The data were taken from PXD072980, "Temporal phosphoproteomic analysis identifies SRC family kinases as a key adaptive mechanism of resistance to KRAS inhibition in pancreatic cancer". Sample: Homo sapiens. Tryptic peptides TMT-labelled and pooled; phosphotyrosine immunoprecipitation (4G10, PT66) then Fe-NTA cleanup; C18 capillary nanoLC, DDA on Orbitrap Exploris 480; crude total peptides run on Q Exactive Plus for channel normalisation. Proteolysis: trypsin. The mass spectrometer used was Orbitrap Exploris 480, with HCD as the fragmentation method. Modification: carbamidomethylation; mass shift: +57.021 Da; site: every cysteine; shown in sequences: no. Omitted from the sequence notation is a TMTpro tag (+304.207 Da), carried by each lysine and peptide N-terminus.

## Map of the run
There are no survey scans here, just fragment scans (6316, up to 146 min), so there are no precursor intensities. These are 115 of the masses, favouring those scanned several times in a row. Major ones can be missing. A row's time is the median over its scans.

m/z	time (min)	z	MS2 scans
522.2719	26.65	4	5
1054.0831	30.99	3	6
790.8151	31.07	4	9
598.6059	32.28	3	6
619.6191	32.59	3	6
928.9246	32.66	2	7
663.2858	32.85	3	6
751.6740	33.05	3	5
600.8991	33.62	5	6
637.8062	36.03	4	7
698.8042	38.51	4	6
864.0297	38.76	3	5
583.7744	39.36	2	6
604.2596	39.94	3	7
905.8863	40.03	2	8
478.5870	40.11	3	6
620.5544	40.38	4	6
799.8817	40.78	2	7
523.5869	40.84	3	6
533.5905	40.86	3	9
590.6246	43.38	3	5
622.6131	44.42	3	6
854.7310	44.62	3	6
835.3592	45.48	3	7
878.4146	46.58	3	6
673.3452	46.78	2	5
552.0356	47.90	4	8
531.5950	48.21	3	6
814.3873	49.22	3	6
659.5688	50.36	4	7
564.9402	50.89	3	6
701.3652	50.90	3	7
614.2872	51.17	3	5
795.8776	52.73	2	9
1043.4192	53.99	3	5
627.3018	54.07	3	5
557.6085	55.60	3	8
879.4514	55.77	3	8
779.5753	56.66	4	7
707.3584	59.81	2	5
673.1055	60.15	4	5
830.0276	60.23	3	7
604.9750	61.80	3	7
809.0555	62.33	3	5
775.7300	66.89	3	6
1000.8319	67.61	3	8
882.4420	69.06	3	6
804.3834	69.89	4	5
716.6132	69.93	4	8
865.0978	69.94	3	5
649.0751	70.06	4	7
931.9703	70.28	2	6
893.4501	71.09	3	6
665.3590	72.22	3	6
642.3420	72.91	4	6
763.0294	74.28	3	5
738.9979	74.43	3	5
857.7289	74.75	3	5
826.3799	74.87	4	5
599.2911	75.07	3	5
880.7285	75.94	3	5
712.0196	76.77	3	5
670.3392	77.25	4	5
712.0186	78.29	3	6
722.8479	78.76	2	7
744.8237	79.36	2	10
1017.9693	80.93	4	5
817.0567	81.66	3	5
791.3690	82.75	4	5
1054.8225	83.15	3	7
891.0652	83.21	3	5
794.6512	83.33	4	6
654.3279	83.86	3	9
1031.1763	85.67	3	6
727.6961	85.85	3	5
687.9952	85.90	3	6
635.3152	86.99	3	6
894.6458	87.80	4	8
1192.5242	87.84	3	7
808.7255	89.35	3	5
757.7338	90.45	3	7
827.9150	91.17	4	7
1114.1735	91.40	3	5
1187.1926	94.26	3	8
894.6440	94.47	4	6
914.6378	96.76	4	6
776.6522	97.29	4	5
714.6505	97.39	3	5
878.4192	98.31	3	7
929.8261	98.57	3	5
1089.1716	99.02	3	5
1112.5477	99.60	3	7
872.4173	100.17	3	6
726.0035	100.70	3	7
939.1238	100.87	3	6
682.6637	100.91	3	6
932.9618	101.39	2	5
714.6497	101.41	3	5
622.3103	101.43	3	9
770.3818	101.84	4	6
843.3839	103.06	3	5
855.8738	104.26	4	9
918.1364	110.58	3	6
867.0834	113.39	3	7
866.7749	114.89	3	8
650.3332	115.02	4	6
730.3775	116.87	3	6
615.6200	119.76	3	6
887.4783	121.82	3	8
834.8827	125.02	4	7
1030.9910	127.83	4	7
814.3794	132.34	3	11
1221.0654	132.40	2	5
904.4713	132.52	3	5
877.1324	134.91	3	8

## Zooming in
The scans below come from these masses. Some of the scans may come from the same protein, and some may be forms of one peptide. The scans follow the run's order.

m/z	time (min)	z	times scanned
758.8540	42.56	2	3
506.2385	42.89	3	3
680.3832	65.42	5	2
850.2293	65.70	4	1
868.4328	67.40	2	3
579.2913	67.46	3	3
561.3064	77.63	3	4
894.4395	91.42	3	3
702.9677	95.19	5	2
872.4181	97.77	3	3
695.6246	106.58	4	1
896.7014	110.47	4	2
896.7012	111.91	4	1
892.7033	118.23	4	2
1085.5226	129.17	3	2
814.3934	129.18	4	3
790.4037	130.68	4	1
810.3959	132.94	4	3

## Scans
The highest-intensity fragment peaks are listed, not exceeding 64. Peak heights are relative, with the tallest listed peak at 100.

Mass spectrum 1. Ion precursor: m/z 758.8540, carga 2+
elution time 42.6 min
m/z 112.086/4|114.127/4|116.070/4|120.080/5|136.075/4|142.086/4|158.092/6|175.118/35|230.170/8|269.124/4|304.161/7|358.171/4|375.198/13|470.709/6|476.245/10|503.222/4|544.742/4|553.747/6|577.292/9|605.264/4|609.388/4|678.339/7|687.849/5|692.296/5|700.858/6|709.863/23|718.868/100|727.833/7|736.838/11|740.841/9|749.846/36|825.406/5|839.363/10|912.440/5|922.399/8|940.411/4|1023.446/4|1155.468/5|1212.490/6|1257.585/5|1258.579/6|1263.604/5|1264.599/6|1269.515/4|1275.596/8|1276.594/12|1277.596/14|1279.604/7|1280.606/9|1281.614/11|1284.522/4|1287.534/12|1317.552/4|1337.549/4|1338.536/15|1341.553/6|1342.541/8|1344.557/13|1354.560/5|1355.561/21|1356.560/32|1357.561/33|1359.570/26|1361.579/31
Peptide: GY(ph)SFTTTAER (confidence 99%)
Peak annotations:
112.086	R-NH3 immonium
120.080	F immonium
136.075	Y immonium
158.092	y1-NH3
175.118	y1
304.161	y2
358.171	y3-NH3
375.198	y3
476.245	y4
577.292	y5
605.264	b2
678.339	y6
692.296	b3
709.863	p-H3PO4++
749.846	p-H2O++
825.406	y7
839.363	b4
912.440	y8
922.399	b5-H2O
940.411	b5
1023.446	b6-H2O
1155.468	y9

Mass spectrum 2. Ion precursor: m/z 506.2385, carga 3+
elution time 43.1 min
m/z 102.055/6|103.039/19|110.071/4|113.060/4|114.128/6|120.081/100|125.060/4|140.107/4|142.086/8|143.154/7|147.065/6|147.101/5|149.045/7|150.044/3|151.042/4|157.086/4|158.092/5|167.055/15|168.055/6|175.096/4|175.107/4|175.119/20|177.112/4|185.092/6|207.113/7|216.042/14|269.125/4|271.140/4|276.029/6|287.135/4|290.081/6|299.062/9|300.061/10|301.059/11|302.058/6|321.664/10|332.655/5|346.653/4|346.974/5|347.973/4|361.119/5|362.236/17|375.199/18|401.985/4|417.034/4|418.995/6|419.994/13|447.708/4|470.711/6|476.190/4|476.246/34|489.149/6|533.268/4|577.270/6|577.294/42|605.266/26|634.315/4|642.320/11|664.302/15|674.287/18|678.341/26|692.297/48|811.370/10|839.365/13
Same neutral mass as scan 1, at another charge and at about the same time. Shared peaks include that scan's b2, b3, b4, y1, y3, y4, y5 and y6.
Peptide: GY(ph)SFTTTAER (confidence 99%)
Peak annotations:
102.055	E immonium
120.081	F immonium
158.092	y1-NH3
175.119	y1
216.042	Y(ph) immonium
287.135	y2-NH3
362.236	b1
375.199	y3
476.246	y4
577.270	a2
577.294	y5
605.266	b2
664.302	a3
674.287	b3-H2O
678.341	y6
692.297	b3
811.370	a4
839.365	b4

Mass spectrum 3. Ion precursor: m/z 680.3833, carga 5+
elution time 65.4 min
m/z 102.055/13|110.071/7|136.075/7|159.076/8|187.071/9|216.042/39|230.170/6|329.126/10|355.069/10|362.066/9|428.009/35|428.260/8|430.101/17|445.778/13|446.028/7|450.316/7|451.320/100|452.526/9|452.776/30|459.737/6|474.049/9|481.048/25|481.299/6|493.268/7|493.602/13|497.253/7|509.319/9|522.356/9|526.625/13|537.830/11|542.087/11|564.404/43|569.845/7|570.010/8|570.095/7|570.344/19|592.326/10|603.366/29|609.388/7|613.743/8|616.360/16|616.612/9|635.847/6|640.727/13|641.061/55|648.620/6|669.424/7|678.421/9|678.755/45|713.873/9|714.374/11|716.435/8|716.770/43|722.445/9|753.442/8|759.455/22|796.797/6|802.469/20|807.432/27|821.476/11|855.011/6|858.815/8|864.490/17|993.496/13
Peptide: TADKHKDVIINQEGEY(ph)IK (confidence 99%)
Peak annotations:
102.055	E immonium
110.071	H immonium
136.075	Y immonium
159.076	internal-AD-CO
187.071	internal-AD
216.042	Y(ph) immonium
430.101	internal-GEY(ph)
451.320	y1
459.737	y4-H2O++
497.253	y5++
564.404	y2
570.344	b7+++
592.326	b3
603.366	b8+++
641.061	b9+++
678.755	b10+++
716.770	b11+++
759.455	b12+++
802.469	b13+++
807.432	y3
821.476	b14+++
855.011	b7++
864.490	b15+++
993.496	y5

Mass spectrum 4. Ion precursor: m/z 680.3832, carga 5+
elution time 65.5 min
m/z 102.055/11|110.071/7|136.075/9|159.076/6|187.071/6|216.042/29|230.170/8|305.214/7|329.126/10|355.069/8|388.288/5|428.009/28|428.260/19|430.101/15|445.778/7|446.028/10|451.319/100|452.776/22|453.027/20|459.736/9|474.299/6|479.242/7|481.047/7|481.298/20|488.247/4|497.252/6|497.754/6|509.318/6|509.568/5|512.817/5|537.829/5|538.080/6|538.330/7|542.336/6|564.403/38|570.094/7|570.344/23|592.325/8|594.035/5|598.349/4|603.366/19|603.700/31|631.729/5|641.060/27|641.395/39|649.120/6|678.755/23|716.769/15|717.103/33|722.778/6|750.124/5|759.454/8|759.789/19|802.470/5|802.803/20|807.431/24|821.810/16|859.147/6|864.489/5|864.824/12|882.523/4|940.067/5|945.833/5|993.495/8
Same precursor as scan 3 and at about the same time. Recurring here: scan 3's b12+++, b13+++, b15+++, y1, y2, y3, y5 and y5++.
Peptide: TADKHKDVIINQEGEY(ph)IK (confidence 99%)
Peak annotations:
102.055	E immonium
110.071	H immonium
136.075	Y immonium
216.042	Y(ph) immonium
305.214	tag ion
430.101	internal-GEY(ph)
451.319	y1
459.736	y4-H2O++
488.247	y5-H2O++
497.252	y5++
497.754	y5++ 13C
512.817	b4++
564.403	y2
570.344	b7+++
592.325	b3
603.366	b8+++
603.700	b8+++ 13C
641.060	b9+++
641.395	b9+++ 13C
678.755	b10+++
716.769	b11+++
717.103	b11+++ 13C
759.454	b12+++
759.789	b12+++ 13C
802.470	b13+++
807.431	y3
864.489	b15+++
864.824	b15+++ 13C
993.495	y5

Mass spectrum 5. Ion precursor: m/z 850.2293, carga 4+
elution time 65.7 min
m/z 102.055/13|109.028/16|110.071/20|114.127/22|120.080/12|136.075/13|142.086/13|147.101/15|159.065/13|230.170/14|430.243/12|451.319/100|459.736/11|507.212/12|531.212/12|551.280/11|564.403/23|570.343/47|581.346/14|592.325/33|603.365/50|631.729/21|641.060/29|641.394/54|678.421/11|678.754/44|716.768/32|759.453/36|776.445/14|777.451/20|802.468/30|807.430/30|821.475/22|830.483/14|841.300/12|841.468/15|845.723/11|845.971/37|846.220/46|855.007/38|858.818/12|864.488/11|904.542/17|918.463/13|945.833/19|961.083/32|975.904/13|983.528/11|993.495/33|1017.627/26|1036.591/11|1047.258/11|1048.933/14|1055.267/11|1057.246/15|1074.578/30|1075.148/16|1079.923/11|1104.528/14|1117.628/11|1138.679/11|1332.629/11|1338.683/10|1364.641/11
The same neutral mass as scan 3, at another charge and at about the same time. Shared peaks include scan 3's b12+++, b13+++, b14+++, b15+++, y1, y2, y3 and y5.
Peptide: TADKHKDVIINQEGEY(ph)IK (confidence 99%)
Peak annotations:
102.055	E immonium
110.071	H immonium
136.075	Y immonium
451.319	y1
459.736	y4-H2O++
564.403	y2
570.343	b7+++
581.346	b5++
592.325	b3
603.365	b8+++
641.060	b9+++
641.394	b9+++ 13C
678.754	b10+++
716.768	b11+++
759.453	b12+++
802.468	b13+++
807.430	y3
821.475	b14+++
845.723	p-H2O++++
845.971	p-NH3++++
846.220	p-NH3++++ 13C
855.007	b7++
864.488	b15+++
904.542	b8++
918.463	y4-H2O
961.083	b9++
993.495	y5
1017.627	b10++
1104.528	y6-H2O
1138.679	b12++
1364.641	y8

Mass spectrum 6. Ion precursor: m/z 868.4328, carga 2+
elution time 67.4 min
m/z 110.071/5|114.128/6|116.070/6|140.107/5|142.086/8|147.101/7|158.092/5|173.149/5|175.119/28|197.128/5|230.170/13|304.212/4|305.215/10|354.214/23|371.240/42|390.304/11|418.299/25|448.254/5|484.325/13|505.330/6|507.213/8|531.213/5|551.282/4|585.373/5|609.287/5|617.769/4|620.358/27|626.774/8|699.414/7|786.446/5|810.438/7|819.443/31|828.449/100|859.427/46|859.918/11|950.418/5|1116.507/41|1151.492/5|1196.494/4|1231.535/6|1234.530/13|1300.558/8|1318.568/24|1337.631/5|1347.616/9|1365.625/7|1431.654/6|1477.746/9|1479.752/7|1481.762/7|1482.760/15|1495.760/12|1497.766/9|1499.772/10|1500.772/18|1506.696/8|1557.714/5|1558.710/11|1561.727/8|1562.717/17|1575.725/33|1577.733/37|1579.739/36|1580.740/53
Peptide: LSDSY(ph)SNTLPVR (confidence 99%)
Peak annotations:
158.092	y1-NH3
175.119	y1
197.128	internal-PV
305.215	tag ion
354.214	y3-NH3
371.240	y3
390.304	a1
418.299	b1
484.325	y4
505.330	b2
585.373	y5
620.358	b3
699.414	y6
786.446	y7
819.443	p-H3PO4++
859.427	p-H2O++
859.918	p-NH3++
950.418	b5
1116.507	y9
1151.492	b7
1231.535	y10
1234.530	b8-H2O
1300.558	y11-H2O
1318.568	y11
1337.631	a9
1347.616	b9-H2O
1365.625	b9

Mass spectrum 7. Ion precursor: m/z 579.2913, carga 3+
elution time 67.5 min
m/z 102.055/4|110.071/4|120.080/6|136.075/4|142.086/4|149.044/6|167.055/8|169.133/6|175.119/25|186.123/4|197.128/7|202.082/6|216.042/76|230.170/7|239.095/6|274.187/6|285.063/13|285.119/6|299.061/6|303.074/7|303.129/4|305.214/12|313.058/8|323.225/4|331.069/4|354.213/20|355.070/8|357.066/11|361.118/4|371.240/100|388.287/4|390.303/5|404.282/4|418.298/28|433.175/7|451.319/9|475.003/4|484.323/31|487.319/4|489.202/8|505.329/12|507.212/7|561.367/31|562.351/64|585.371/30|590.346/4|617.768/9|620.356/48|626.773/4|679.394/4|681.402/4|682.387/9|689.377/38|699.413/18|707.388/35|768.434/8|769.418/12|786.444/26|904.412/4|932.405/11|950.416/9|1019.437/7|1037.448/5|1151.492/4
Same neutral mass as scan 6, at another charge and at about the same time. The peaks in common include that scan's b5, b7, y1, y3, y4, y5, y6 and y7.
Peptide: LSDSY(ph)SNTLPVR (confidence 99%)
Peak annotations:
136.075	Y immonium
169.133	internal-PV-CO
175.119	y1
186.123	y3++
197.128	internal-PV
202.082	internal-SN
216.042	Y(ph) immonium
274.187	y2
285.119	internal-SNT-H2O
303.074	internal-SY(ph)-CO
303.129	internal-SNT
305.214	tag ion
313.058	internal-SY(ph)-H2O
331.069	internal-SY(ph)
354.213	y3-NH3
371.240	y3
390.303	a1
418.298	b1
484.323	y4
487.319	b2-H2O
505.329	b2
585.371	y5
620.356	b3
679.394	a4
681.402	y6-H2O
682.387	y6-NH3
689.377	b4-H2O
699.413	y6
707.388	b4
768.434	y7-H2O
769.418	y7-NH3
786.444	y7
932.405	b5-H2O
950.416	b5
1019.437	b6-H2O
1037.448	b6
1151.492	b7

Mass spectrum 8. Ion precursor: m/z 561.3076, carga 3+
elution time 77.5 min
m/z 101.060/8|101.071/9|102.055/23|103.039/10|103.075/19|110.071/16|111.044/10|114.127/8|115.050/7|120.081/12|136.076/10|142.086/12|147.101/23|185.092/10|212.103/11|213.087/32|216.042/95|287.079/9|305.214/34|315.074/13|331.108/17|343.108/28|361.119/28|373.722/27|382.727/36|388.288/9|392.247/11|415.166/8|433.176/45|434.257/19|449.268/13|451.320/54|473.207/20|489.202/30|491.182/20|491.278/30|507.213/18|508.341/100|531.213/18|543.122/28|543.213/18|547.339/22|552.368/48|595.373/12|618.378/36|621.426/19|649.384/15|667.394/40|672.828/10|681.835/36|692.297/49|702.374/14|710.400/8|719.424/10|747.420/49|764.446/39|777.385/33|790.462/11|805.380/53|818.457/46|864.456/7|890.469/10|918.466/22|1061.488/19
Peptide: EIAEAY(ph)LGK (confidence 99%)
Peak annotations:
102.055	E immonium
136.076	Y immonium
216.042	Y(ph) immonium
305.214	tag ion
434.257	b1
451.320	y1
508.341	y2
547.339	b2
618.378	b3
621.426	y3
719.424	a4
747.420	b4
790.462	a5
818.457	b5
864.456	y4
918.466	y5-NH3
1061.488	b6
Apparently also in the isolation window: SGY(ph)LLPDTK, 3+, precursor 561.31. Ions: b2 449.268, y2 552.368, y3 667.394, b3 692.297, y4 764.446, b4 805.380

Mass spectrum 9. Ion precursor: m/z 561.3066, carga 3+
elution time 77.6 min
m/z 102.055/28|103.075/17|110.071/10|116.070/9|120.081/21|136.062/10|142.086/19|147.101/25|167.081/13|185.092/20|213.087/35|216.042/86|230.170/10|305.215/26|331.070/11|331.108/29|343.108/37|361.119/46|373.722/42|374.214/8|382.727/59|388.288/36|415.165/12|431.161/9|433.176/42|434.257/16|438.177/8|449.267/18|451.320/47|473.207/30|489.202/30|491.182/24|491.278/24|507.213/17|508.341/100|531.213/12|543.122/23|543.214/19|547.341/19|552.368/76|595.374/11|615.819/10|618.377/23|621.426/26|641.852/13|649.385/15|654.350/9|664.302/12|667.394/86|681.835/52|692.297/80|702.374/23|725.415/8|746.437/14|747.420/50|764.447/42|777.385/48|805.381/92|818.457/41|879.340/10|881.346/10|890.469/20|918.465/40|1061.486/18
The same precursor as scan 8 and at about the same time. Recurring here: that scan's b2, b3, b4, b5, b6, y1, y2 and y3.
Peptide: EIAEAY(ph)LGK (confidence 99%)
Peak annotations:
102.055	E immonium
216.042	Y(ph) immonium
305.215	tag ion
434.257	b1
451.320	y1
508.341	y2
547.341	b2
618.377	b3
621.426	y3
747.420	b4
818.457	b5
918.465	y5-NH3
1061.486	b6
Apparently also in the isolation window: SGY(ph)LLPDTK, 3+, precursor 561.31. Ions: b2 449.267, y2 552.368, y3 667.394, b3 692.297, y4 764.447, b4 805.381

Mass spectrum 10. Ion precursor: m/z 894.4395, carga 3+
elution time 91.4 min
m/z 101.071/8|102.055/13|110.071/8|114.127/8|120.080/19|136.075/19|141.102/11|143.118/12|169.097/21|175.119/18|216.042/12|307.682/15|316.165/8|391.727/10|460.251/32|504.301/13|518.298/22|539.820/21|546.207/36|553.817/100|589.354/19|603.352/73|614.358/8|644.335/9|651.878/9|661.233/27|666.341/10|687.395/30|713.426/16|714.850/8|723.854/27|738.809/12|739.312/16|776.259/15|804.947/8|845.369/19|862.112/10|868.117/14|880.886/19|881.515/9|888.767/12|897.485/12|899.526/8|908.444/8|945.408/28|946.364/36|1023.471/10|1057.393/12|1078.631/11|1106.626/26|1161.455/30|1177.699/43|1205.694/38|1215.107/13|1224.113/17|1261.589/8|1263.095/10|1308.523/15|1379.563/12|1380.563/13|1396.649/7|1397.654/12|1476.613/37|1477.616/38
Peptide: QRPYSVAVPAFSQGLDDY(ph)GAR (confidence 99%)
Peak annotations:
101.071	Q immonium
120.080	F immonium
136.075	Y immonium
141.102	internal-PA-CO
169.097	internal-PA
175.119	y1
216.042	Y(ph) immonium
316.165	internal-PAF
460.251	b5-NH3++
518.298	b6++
546.207	y4
553.817	b7++
603.352	b8++
651.878	b9++
661.233	y5
687.395	b10++
738.809	y13++
739.312	y13++ 13C
776.259	y6
888.767	p-NH3+++
946.364	y8
1057.393	y9-NH3
1078.631	a7
1106.626	b7
1161.455	y10
1177.699	a8
1205.694	b8
1308.523	y11
1379.563	y12
1380.563	y12 13C
1476.613	y13
1477.616	y13 13C

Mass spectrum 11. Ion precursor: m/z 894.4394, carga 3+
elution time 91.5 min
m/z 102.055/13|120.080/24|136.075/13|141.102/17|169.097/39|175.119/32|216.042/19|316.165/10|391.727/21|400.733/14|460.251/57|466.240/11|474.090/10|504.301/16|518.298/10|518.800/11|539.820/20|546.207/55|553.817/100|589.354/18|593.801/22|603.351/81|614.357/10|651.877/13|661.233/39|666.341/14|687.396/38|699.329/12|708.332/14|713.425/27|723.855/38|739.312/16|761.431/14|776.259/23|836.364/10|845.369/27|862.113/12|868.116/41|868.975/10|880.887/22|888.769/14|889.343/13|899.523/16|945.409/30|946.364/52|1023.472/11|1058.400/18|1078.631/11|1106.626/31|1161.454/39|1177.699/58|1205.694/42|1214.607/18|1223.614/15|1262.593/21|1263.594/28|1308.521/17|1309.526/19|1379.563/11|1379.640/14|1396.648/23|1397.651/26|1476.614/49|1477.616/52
The same precursor as scan 10 and at about the same time. The peaks in common include scan 10's y4, y5, y6, y8, y10, y11, y12 and y13.
Peptide: QRPYSVAVPAFSQGLDDY(ph)GAR (confidence 99%)
Peak annotations:
120.080	F immonium
136.075	Y immonium
141.102	internal-PA-CO
169.097	internal-PA
175.119	y1
216.042	Y(ph) immonium
316.165	internal-PAF
460.251	b5-NH3++
474.090	internal-DDY(ph)
518.298	b6++
518.800	b6++ 13C
546.207	y4
553.817	b7++
603.351	b8++
651.877	b9++
661.233	y5
687.396	b10++
776.259	y6
888.769	p-NH3+++
889.343	y7
946.364	y8
1078.631	a7
1106.626	b7
1161.454	y10
1177.699	a8
1205.694	b8
1308.521	y11
1309.526	y11 13C
1379.563	y12
1476.614	y13
1477.616	y13 13C

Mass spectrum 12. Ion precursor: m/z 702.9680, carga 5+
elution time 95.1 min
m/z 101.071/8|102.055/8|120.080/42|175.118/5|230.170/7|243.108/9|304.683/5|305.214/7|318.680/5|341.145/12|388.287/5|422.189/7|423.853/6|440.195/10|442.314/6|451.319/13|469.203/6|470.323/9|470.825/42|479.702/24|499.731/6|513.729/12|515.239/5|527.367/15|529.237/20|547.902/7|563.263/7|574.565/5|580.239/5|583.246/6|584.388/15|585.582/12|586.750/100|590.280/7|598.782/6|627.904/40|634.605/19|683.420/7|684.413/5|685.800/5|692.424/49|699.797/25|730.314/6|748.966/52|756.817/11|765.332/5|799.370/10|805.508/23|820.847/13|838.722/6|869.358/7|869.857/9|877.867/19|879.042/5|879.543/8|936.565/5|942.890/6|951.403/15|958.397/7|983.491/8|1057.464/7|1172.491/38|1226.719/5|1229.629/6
Peptide: SHY(ph)ADVDPENQNFLLESNLGKK (confidence 99%)
Peak annotations:
101.071	Q immonium
102.055	E immonium
120.080	F immonium
243.108	internal-NQ
305.214	tag ion
341.145	internal-PEN
422.189	b4++
442.314	y2++
451.319	y1
469.203	internal-PENQ
470.825	y3++
479.702	b5++
527.367	y4++
529.237	b6++
583.246	internal-PENQN
584.388	y5++
586.750	b7++
627.904	y6++
683.420	y7-H2O++
692.424	y7++
699.797	b9++
730.314	internal-PENQNF
748.966	y8++
756.817	b10++
805.508	y9++
820.847	b11++
869.358	b12-NH3++
869.857	b12-NH3++ 13C
877.867	b12++
879.042	y10++
879.543	y10++ 13C
942.890	b13-NH3++
951.403	b13++
958.397	b5
1057.464	b6
1172.491	b7

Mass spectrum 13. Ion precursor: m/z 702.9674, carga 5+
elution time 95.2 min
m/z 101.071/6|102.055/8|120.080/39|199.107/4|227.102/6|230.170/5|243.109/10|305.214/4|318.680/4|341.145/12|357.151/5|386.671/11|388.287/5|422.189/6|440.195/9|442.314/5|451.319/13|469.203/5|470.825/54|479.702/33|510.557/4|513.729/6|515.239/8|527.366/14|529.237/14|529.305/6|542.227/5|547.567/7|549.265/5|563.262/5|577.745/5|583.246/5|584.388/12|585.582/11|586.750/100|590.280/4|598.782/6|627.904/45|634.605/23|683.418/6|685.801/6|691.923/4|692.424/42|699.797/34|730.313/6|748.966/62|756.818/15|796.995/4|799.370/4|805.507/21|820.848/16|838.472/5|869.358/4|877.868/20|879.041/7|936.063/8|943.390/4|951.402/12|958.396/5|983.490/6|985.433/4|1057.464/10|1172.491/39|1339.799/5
The same precursor as scan 12 and at about the same time. Shared peaks include scan 12's y3++, y4++, y5++, y6++, y7++, y8++, y9++ and y10++.
Peptide: SHY(ph)ADVDPENQNFLLESNLGKK (confidence 99%)
Peak annotations:
101.071	Q immonium
102.055	E immonium
120.080	F immonium
199.107	internal-PE-CO
227.102	internal-PE
243.109	internal-NQ
305.214	tag ion
341.145	internal-PEN
357.151	internal-NQN
386.671	b3++
422.189	b4++
442.314	y2++
451.319	y1
469.203	internal-PENQ
470.825	y3++
479.702	b5++
527.366	y4++
529.237	b6++
529.305	b2
577.745	b7-H2O++
583.246	internal-PENQN
584.388	y5++
586.750	b7++
627.904	y6++
683.418	y7-H2O++
692.424	y7++
699.797	b9++
730.313	internal-PENQNF
748.966	y8++
756.818	b10++
796.995	y9-NH3++
805.507	y9++
820.848	b11++
869.358	b12-NH3++
877.868	b12++
879.041	y10++
936.063	y11++
951.402	b13++
958.396	b5
1057.464	b6
1172.491	b7

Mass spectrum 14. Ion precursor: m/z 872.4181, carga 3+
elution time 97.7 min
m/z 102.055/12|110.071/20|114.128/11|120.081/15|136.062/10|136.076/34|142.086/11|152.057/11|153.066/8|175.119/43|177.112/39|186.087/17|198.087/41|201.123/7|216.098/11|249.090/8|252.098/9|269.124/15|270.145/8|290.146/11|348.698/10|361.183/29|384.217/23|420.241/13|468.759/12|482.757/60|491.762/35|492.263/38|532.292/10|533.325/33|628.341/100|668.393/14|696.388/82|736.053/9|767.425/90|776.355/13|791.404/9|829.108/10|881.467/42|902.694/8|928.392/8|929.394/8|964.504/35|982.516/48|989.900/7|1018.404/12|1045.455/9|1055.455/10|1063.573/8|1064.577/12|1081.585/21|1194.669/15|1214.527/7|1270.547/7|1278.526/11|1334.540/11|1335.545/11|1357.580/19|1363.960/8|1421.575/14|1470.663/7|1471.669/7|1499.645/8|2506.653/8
Peptide: DLYANTVLSGGTTM(ox)Y(ph)PGIADR (confidence 95%)
Peak annotations:
136.076	Y immonium
175.119	y1
186.087	internal-AN
198.087	internal-NT-H2O
201.123	internal-TV
216.098	internal-NT
249.090	internal-TM(ox)
290.146	y2
361.183	y3
420.241	b1
533.325	b2
628.341	y6
668.393	a3
696.388	b3
767.425	b4
881.467	b5
964.504	b6-H2O
982.516	b6
1018.404	y8
1055.455	y9-CH4SO
1063.573	b7-H2O
1081.585	b7
1194.669	b8
1270.547	y12-CH4SO
1334.540	y12
1335.545	y12 13C
1357.580	y13-CH4SO
1421.575	y13
1470.663	y14-CH4SO
1471.669	y14-CH4SO 13C

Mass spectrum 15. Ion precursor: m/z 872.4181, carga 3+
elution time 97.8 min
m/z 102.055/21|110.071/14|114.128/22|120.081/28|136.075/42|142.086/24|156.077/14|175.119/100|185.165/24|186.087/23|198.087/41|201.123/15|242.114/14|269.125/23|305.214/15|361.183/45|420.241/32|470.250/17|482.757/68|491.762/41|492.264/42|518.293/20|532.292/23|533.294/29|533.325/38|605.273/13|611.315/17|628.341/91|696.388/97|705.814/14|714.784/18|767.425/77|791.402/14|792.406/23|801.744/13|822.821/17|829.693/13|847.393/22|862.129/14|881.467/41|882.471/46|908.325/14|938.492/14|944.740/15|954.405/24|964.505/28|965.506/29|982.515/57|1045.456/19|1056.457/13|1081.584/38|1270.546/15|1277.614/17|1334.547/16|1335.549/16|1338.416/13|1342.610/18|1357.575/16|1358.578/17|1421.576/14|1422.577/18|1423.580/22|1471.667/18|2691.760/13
Same precursor as scan 14 and at about the same time. The peaks in common include scan 14's b5, b6, b7, y1, y3, y6, y12 and y13.
Peptide: DLYANTVLSGGTTM(ox)Y(ph)PGIADR (confidence 75%); DLYANTVLSGGTT(ph)M(ox)YPGIADR (confidence 10%); DLYANTVLSGGT(ph)TM(ox)YPGIADR (confidence 10%)
Peak annotations (top candidate):
136.075	Y immonium
175.119	y1
186.087	internal-AN
201.123	internal-TV
305.214	tag ion
361.183	y3
420.241	b1
533.325	b2
611.315	y6-NH3
628.341	y6
696.388	b3
767.425	b4
881.467	b5
954.405	y8-CH4SO
964.505	b6-H2O
965.506	b6-H2O 13C
982.515	b6
1081.584	b7
1270.546	y12-CH4SO
1334.547	y12
1335.549	y12 13C
1357.575	y13-CH4SO
1358.578	y13-CH4SO 13C
1421.576	y13
1422.577	y13 13C
1423.580	y13 13C2

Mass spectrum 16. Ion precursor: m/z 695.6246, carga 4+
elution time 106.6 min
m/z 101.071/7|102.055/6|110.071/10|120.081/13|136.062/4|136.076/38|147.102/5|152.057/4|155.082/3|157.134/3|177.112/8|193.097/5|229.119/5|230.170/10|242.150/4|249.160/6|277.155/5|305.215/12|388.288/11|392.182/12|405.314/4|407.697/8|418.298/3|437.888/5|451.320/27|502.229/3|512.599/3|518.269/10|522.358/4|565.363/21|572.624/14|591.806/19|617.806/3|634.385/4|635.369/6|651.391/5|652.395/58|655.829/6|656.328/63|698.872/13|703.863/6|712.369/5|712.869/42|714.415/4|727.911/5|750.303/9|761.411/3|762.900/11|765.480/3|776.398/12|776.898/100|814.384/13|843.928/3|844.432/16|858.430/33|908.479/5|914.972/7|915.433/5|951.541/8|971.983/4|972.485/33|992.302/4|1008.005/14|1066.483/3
Peptide: Y(ph)SDKELQYIDAISNK (confidence 99%)
Peak annotations:
101.071	Q immonium
102.055	E immonium
136.076	Y immonium
229.119	internal-ID
242.150	internal-LQ
249.160	internal-YI-CO
277.155	internal-YI
305.215	tag ion
392.182	internal-YID
451.320	y1
565.363	y2
591.806	b4++
634.385	y3-H2O
635.369	y3-NH3
652.395	y3
656.328	b5++
703.863	b6-H2O++
712.869	b6++
750.303	b3
765.480	y4
776.898	b7++
858.430	b8++
914.972	b9++
951.541	y6
972.485	b10++
1008.005	b11++

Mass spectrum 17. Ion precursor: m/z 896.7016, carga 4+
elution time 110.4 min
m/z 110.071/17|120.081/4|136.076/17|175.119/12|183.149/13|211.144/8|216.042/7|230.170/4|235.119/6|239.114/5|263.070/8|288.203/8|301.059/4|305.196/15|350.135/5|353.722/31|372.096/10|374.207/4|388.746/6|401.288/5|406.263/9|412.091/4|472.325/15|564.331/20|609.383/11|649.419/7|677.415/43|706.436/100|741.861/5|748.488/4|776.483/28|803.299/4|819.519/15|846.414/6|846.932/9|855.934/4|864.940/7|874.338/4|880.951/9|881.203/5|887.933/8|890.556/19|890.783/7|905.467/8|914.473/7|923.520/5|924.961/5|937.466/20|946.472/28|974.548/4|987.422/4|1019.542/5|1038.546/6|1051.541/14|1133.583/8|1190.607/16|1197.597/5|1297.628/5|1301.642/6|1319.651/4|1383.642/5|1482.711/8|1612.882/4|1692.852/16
Peptide: TTGIVM(ox)DSGDGVTHTVPIYEGY(ph)ALPHAILR (confidence 99%)
Peak annotations:
110.071	H immonium
136.076	Y immonium
175.119	y1
183.149	internal-PI-CO
211.144	internal-PI
216.042	Y(ph) immonium
235.119	internal-PH
239.114	internal-TH
263.070	internal-M(ox)D
288.203	y2
301.059	internal-GY(ph)
305.196	y5++
350.135	internal-YEG
353.722	y6++
372.096	internal-GY(ph)A
374.207	internal-PIY
401.288	y3
406.263	b1
472.325	y4
564.331	b3
609.383	y5
649.419	a4
677.415	b4
706.436	y6
741.861	y12++
748.488	a5
776.483	b5
803.299	internal-PIYEGY(ph)
819.519	y7
846.414	b14++
846.932	y14++
887.933	b15-H2O++
890.556	y8
923.520	b6
937.466	b16-H2O++
946.472	b16++
974.548	b7-CH4SO
1038.546	b7
1051.541	b18++
1133.583	y9
1190.607	y10
1197.597	b20++
1297.628	b10
1301.642	y11-H2O
1319.651	y11
1482.711	y12
1692.852	y14

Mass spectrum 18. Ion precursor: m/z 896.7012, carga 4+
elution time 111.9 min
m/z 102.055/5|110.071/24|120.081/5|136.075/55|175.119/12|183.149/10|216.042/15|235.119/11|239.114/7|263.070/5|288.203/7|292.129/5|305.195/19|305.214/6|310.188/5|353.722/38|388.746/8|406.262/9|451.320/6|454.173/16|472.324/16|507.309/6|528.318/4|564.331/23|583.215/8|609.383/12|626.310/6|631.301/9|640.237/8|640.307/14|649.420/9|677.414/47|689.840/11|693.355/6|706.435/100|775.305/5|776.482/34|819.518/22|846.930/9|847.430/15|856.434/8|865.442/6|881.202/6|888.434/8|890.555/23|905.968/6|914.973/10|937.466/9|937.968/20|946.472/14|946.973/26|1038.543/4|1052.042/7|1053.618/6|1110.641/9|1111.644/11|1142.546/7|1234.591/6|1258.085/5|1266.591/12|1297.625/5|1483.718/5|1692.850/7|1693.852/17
Same precursor as scan 17. A modification may sit on another residue here, which would move the fragments between the two sites. Recurring here: scan 17's y5, y5++, y6, y6++, y7, y8, y14 and y14++.
Peptide: TTGIVM(ox)DSGDGVTHTVPIY(ph)EGYALPHAILR (confidence 99%)
Peak annotations:
102.055	E immonium
110.071	H immonium
136.075	Y immonium
175.119	y1
216.042	Y(ph) immonium
235.119	internal-PH
239.114	internal-TH
263.070	internal-M(ox)D
288.203	y2
292.129	internal-GYA
305.195	y5++
305.214	tag ion
353.722	y6++
406.262	b1
454.173	internal-PIY(ph)
472.324	y4
507.309	b2
564.331	b3
583.215	internal-PIY(ph)E
609.383	y5
640.237	internal-PIY(ph)EG
649.420	a4
677.414	b4
706.435	y6
776.482	b5
819.518	y7
846.930	y14++
847.430	y14++ 13C
890.555	y8
937.466	b16-H2O++
937.968	b16-H2O++ 13C
946.472	b16++
946.973	b16++ 13C
1038.543	b7
1053.618	y9
1110.641	y10
1111.644	y10 13C
1297.625	b10
1692.850	y14

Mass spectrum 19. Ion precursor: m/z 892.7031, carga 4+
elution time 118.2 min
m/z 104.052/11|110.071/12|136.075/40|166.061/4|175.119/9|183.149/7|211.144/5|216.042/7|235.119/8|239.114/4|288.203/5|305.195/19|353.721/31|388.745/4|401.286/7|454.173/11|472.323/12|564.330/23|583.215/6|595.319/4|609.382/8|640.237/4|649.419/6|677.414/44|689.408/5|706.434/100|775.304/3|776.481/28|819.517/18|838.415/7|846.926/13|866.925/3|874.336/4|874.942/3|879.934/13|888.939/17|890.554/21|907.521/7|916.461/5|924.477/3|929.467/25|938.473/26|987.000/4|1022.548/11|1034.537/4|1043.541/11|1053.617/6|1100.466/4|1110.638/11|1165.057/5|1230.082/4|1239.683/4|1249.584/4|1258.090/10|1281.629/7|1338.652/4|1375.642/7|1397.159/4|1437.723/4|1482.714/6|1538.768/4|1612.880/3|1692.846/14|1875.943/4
Relative to scan 18, this peptide measures about 15.99 Da lighter. Shared peaks include that scan's y6, y6++, y7, y8, y9, y10, y14 and y14++. Moved by the same mass, divided by the ion's charge: scan 18's b7 to 1022.548, b10 to 1281.629, b16++ to 938.473.
Peptide: TTGIVMDSGDGVTHTVPIY(ph)EGYALPHAILR (confidence 99%)
Peak annotations:
104.052	M immonium
110.071	H immonium
136.075	Y immonium
175.119	y1
183.149	internal-PI-CO
211.144	internal-PI
216.042	Y(ph) immonium
235.119	internal-PH
239.114	internal-TH
288.203	y2
305.195	y5++
353.721	y6++
401.286	y3
454.173	internal-PIY(ph)
472.323	y4
564.330	b3
583.215	internal-PIY(ph)E
609.382	y5
640.237	internal-PIY(ph)EG
649.419	a4
677.414	b4
689.408	y6-NH3
706.434	y6
776.481	b5
819.517	y7
838.415	b14++
846.926	y14++
879.934	b15-H2O++
888.939	b15++
890.554	y8
907.521	b6
929.467	b16-H2O++
938.473	b16++
987.000	b17++
1022.548	b7
1034.537	b18-H2O++
1043.541	b18++
1053.617	y9
1110.638	y10
1165.057	b19++
1239.683	y11
1258.090	b21++
1281.629	b10
1338.652	b11
1437.723	b12
1482.714	y12
1538.768	b13
1692.846	y14
1875.943	b16

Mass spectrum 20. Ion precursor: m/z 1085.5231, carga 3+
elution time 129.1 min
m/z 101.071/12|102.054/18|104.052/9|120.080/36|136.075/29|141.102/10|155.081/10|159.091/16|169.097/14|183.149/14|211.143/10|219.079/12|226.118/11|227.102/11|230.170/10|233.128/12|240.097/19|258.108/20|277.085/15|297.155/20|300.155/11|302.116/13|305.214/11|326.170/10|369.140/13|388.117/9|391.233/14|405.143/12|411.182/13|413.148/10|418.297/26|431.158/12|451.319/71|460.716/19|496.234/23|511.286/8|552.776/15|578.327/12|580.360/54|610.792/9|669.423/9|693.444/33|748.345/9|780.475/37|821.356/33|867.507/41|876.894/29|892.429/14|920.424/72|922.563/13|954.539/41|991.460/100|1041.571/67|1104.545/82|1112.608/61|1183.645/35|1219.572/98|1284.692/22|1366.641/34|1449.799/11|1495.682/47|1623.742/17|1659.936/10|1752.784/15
Peptide: LCY(ph)VALDFEQEM(ox)ATAASSSSLEK (confidence 99%)
Peak annotations:
101.071	Q immonium
102.054	E immonium
104.052	M immonium
120.080	F immonium
136.075	Y immonium
219.079	internal-M(ox)A
240.097	internal-EQ-H2O
258.108	internal-EQ
277.085	internal-EM(ox)
300.155	internal-ALD
305.214	tag ion
405.143	internal-QEM(ox)
418.297	b1
451.319	y1
578.327	b2
580.360	y2
693.444	y3
780.475	y4
821.356	b3
867.507	y5
892.429	a4
920.424	b4
954.539	y6
991.460	b5
1041.571	y7
1104.545	b6
1112.608	y8
1183.645	y9
1219.572	b7
1284.692	y10
1366.641	b8
1495.682	b9
1623.742	b10
1752.784	b11

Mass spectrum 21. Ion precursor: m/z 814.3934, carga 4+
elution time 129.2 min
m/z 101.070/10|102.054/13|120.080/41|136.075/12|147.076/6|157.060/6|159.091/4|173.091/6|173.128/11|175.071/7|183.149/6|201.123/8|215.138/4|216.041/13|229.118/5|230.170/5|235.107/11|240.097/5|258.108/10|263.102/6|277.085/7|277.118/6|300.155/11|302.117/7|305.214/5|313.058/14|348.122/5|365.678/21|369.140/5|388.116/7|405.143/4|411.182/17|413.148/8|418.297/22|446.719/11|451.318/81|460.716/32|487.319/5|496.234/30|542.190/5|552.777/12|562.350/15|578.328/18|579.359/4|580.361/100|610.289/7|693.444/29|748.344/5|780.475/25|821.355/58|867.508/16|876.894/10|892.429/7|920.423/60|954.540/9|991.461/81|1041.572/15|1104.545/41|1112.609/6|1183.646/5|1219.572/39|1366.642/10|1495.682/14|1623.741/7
The same neutral mass as scan 20, in a different charge state and at about the same time. The peaks in common include scan 20's y2, y3, y4, y5, y6, y7, y8 and y9.
Peptide: LCY(ph)VALDFEQEM(ox)ATAASSSSLEK (confidence 99%)
Peak annotations:
101.070	Q immonium
102.054	E immonium
120.080	F immonium
136.075	Y immonium
147.076	internal-SS-CO
157.060	internal-SS-H2O
173.091	internal-AT
173.128	internal-SL-CO
175.071	internal-SS
201.123	internal-SL
216.041	Y(ph) immonium
229.118	internal-LD
235.107	internal-DF-CO
240.097	internal-EQ-H2O
258.108	internal-EQ
263.102	internal-DF
277.085	internal-EM(ox)
277.118	internal-FE
300.155	internal-ALD
305.214	tag ion
348.122	internal-EM(ox)A
405.143	internal-QEM(ox)
418.297	b1
451.318	y1
562.350	y2-H2O
578.328	b2
580.361	y2
693.444	y3
780.475	y4
821.355	b3
867.508	y5
892.429	a4
920.423	b4
954.540	y6
991.461	b5
1041.572	y7
1104.545	b6
1112.609	y8
1183.646	y9
1219.572	b7
1366.642	b8
1495.682	b9
1623.741	b10

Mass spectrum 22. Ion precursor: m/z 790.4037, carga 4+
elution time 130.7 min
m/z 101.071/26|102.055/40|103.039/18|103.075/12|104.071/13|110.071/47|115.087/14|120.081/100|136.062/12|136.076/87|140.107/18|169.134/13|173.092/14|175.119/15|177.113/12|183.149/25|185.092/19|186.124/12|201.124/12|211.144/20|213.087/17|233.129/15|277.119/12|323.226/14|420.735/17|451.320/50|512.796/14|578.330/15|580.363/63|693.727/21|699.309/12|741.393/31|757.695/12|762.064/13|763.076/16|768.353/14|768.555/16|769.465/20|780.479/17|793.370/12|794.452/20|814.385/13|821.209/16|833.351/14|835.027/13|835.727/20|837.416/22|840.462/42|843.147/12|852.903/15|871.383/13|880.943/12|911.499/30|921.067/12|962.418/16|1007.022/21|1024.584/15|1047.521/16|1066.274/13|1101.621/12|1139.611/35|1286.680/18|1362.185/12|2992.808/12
Against scan 21, the neutral mass is about 95.96 Da lighter. The peaks in common include that scan's b2, y1, y2 and y4.
Peptide: LCYVALDFEQEMATAASSSSLEK (confidence 90%)
Peak annotations:
101.071	Q immonium
102.055	E immonium
120.081	F immonium
136.076	Y immonium
451.320	y1
578.330	b2
580.363	y2
741.393	b3
780.479	y4
840.462	b4
911.499	b5
1024.584	b6
1139.611	b7
1286.680	b8

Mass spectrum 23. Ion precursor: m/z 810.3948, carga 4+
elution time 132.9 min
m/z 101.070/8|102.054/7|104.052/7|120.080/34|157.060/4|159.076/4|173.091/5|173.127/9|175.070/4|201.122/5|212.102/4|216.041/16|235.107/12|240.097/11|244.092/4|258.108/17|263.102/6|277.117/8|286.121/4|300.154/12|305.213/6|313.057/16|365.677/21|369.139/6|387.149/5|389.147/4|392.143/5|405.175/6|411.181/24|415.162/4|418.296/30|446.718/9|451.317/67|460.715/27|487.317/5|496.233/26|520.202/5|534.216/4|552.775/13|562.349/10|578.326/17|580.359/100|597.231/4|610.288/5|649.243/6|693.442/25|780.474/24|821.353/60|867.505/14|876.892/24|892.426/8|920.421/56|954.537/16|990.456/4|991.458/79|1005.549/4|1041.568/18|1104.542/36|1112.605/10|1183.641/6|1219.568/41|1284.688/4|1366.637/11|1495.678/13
Against scan 21, the neutral mass is about 15.99 Da lighter. The peaks in common include that scan's y2, y3, y4, y5, y6, y7, y8 and y9.
Peptide: LCY(ph)VALDFEQEMATAASSSSLEK (confidence 99%)
Peak annotations:
101.070	Q immonium
102.054	E immonium
104.052	M immonium
120.080	F immonium
157.060	internal-SS-H2O
159.076	internal-AS
173.091	internal-AT
173.127	internal-SL-CO
175.070	internal-SS
201.122	internal-SL
216.041	Y(ph) immonium
235.107	internal-DF-CO
240.097	internal-EQ-H2O
258.108	internal-EQ
263.102	internal-DF
277.117	internal-FE
300.154	internal-ALD
305.213	tag ion
369.139	internal-EQE-H2O
387.149	internal-EQE
389.147	internal-QEM
392.143	internal-DFE
405.175	internal-FEQ
418.296	b1
451.317	y1
520.202	internal-DFEQ
534.216	internal-FEQE
562.349	y2-H2O
578.326	b2
580.359	y2
693.442	y3
780.474	y4
821.353	b3
867.505	y5
892.426	a4
920.421	b4
954.537	y6
991.458	b5
1041.568	y7
1104.542	b6
1112.605	y8
1183.641	y9
1219.568	b7
1284.688	y10
1366.637	b8
1495.678	b9

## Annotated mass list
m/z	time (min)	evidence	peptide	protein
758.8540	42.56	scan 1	GY(ph)SFTTTAER	ACTG1 (or a close relative)
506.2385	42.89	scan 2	GY(ph)SFTTTAER	ACTG1 (or a close relative)
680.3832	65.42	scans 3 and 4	TADKHKDVIINQEGEY(ph)IK	EML4
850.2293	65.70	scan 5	TADKHKDVIINQEGEY(ph)IK	EML4
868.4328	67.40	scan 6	LSDSY(ph)SNTLPVR	BAIAP2
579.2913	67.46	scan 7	LSDSY(ph)SNTLPVR	BAIAP2
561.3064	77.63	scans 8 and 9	EIAEAY(ph)LGK	HSPA8
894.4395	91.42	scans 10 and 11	QRPYSVAVPAFSQGLDDY(ph)GAR	BAIAP2
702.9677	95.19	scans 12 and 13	SHY(ph)ADVDPENQNFLLESNLGKK	SLC38A2
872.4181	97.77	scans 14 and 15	DLYANTVLSGGTTM(ox)Y(ph)PGIADR	ACTG1 (or a close relative)
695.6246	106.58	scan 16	Y(ph)SDKELQYIDAISNK	BAIAP2
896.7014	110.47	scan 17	TTGIVM(ox)DSGDGVTHTVPIYEGY(ph)ALPHAILR	ACTG1 (or a close relative)
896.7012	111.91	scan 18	TTGIVM(ox)DSGDGVTHTVPIY(ph)EGYALPHAILR	ACTG1 (or a close relative)
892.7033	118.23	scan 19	TTGIVMDSGDGVTHTVPIY(ph)EGYALPHAILR	ACTG1 (or a close relative)
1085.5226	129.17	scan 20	LCY(ph)VALDFEQEM(ox)ATAASSSSLEK	ACTG1 (or a close relative)
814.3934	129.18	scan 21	LCY(ph)VALDFEQEM(ox)ATAASSSSLEK	ACTG1 (or a close relative)
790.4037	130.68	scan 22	LCYVALDFEQEMATAASSSSLEK	ACTG1 (or a close relative)
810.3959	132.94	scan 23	LCY(ph)VALDFEQEMATAASSSSLEK	ACTG1 (or a close relative)

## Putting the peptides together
- Scans 1, 2, 14, 15, 17, 18, 19, 20, 21, 22 and 23: 4 peptides of Actin, cytoplasmic 2 (ACTG1, P63261). These scans cover residues 148-177, 197-206, 216-238 and 292-312 of its 375 residues. Each could also come from a close relative.
- Scans 6, 7, 10, 11 and 16: 3 peptides of BAR/IMD domain-containing adapter protein 2 (BAIAP2, Q9UQB8). These scans cover residues 157-171, 333-344 and 488-508 of its 552 residues.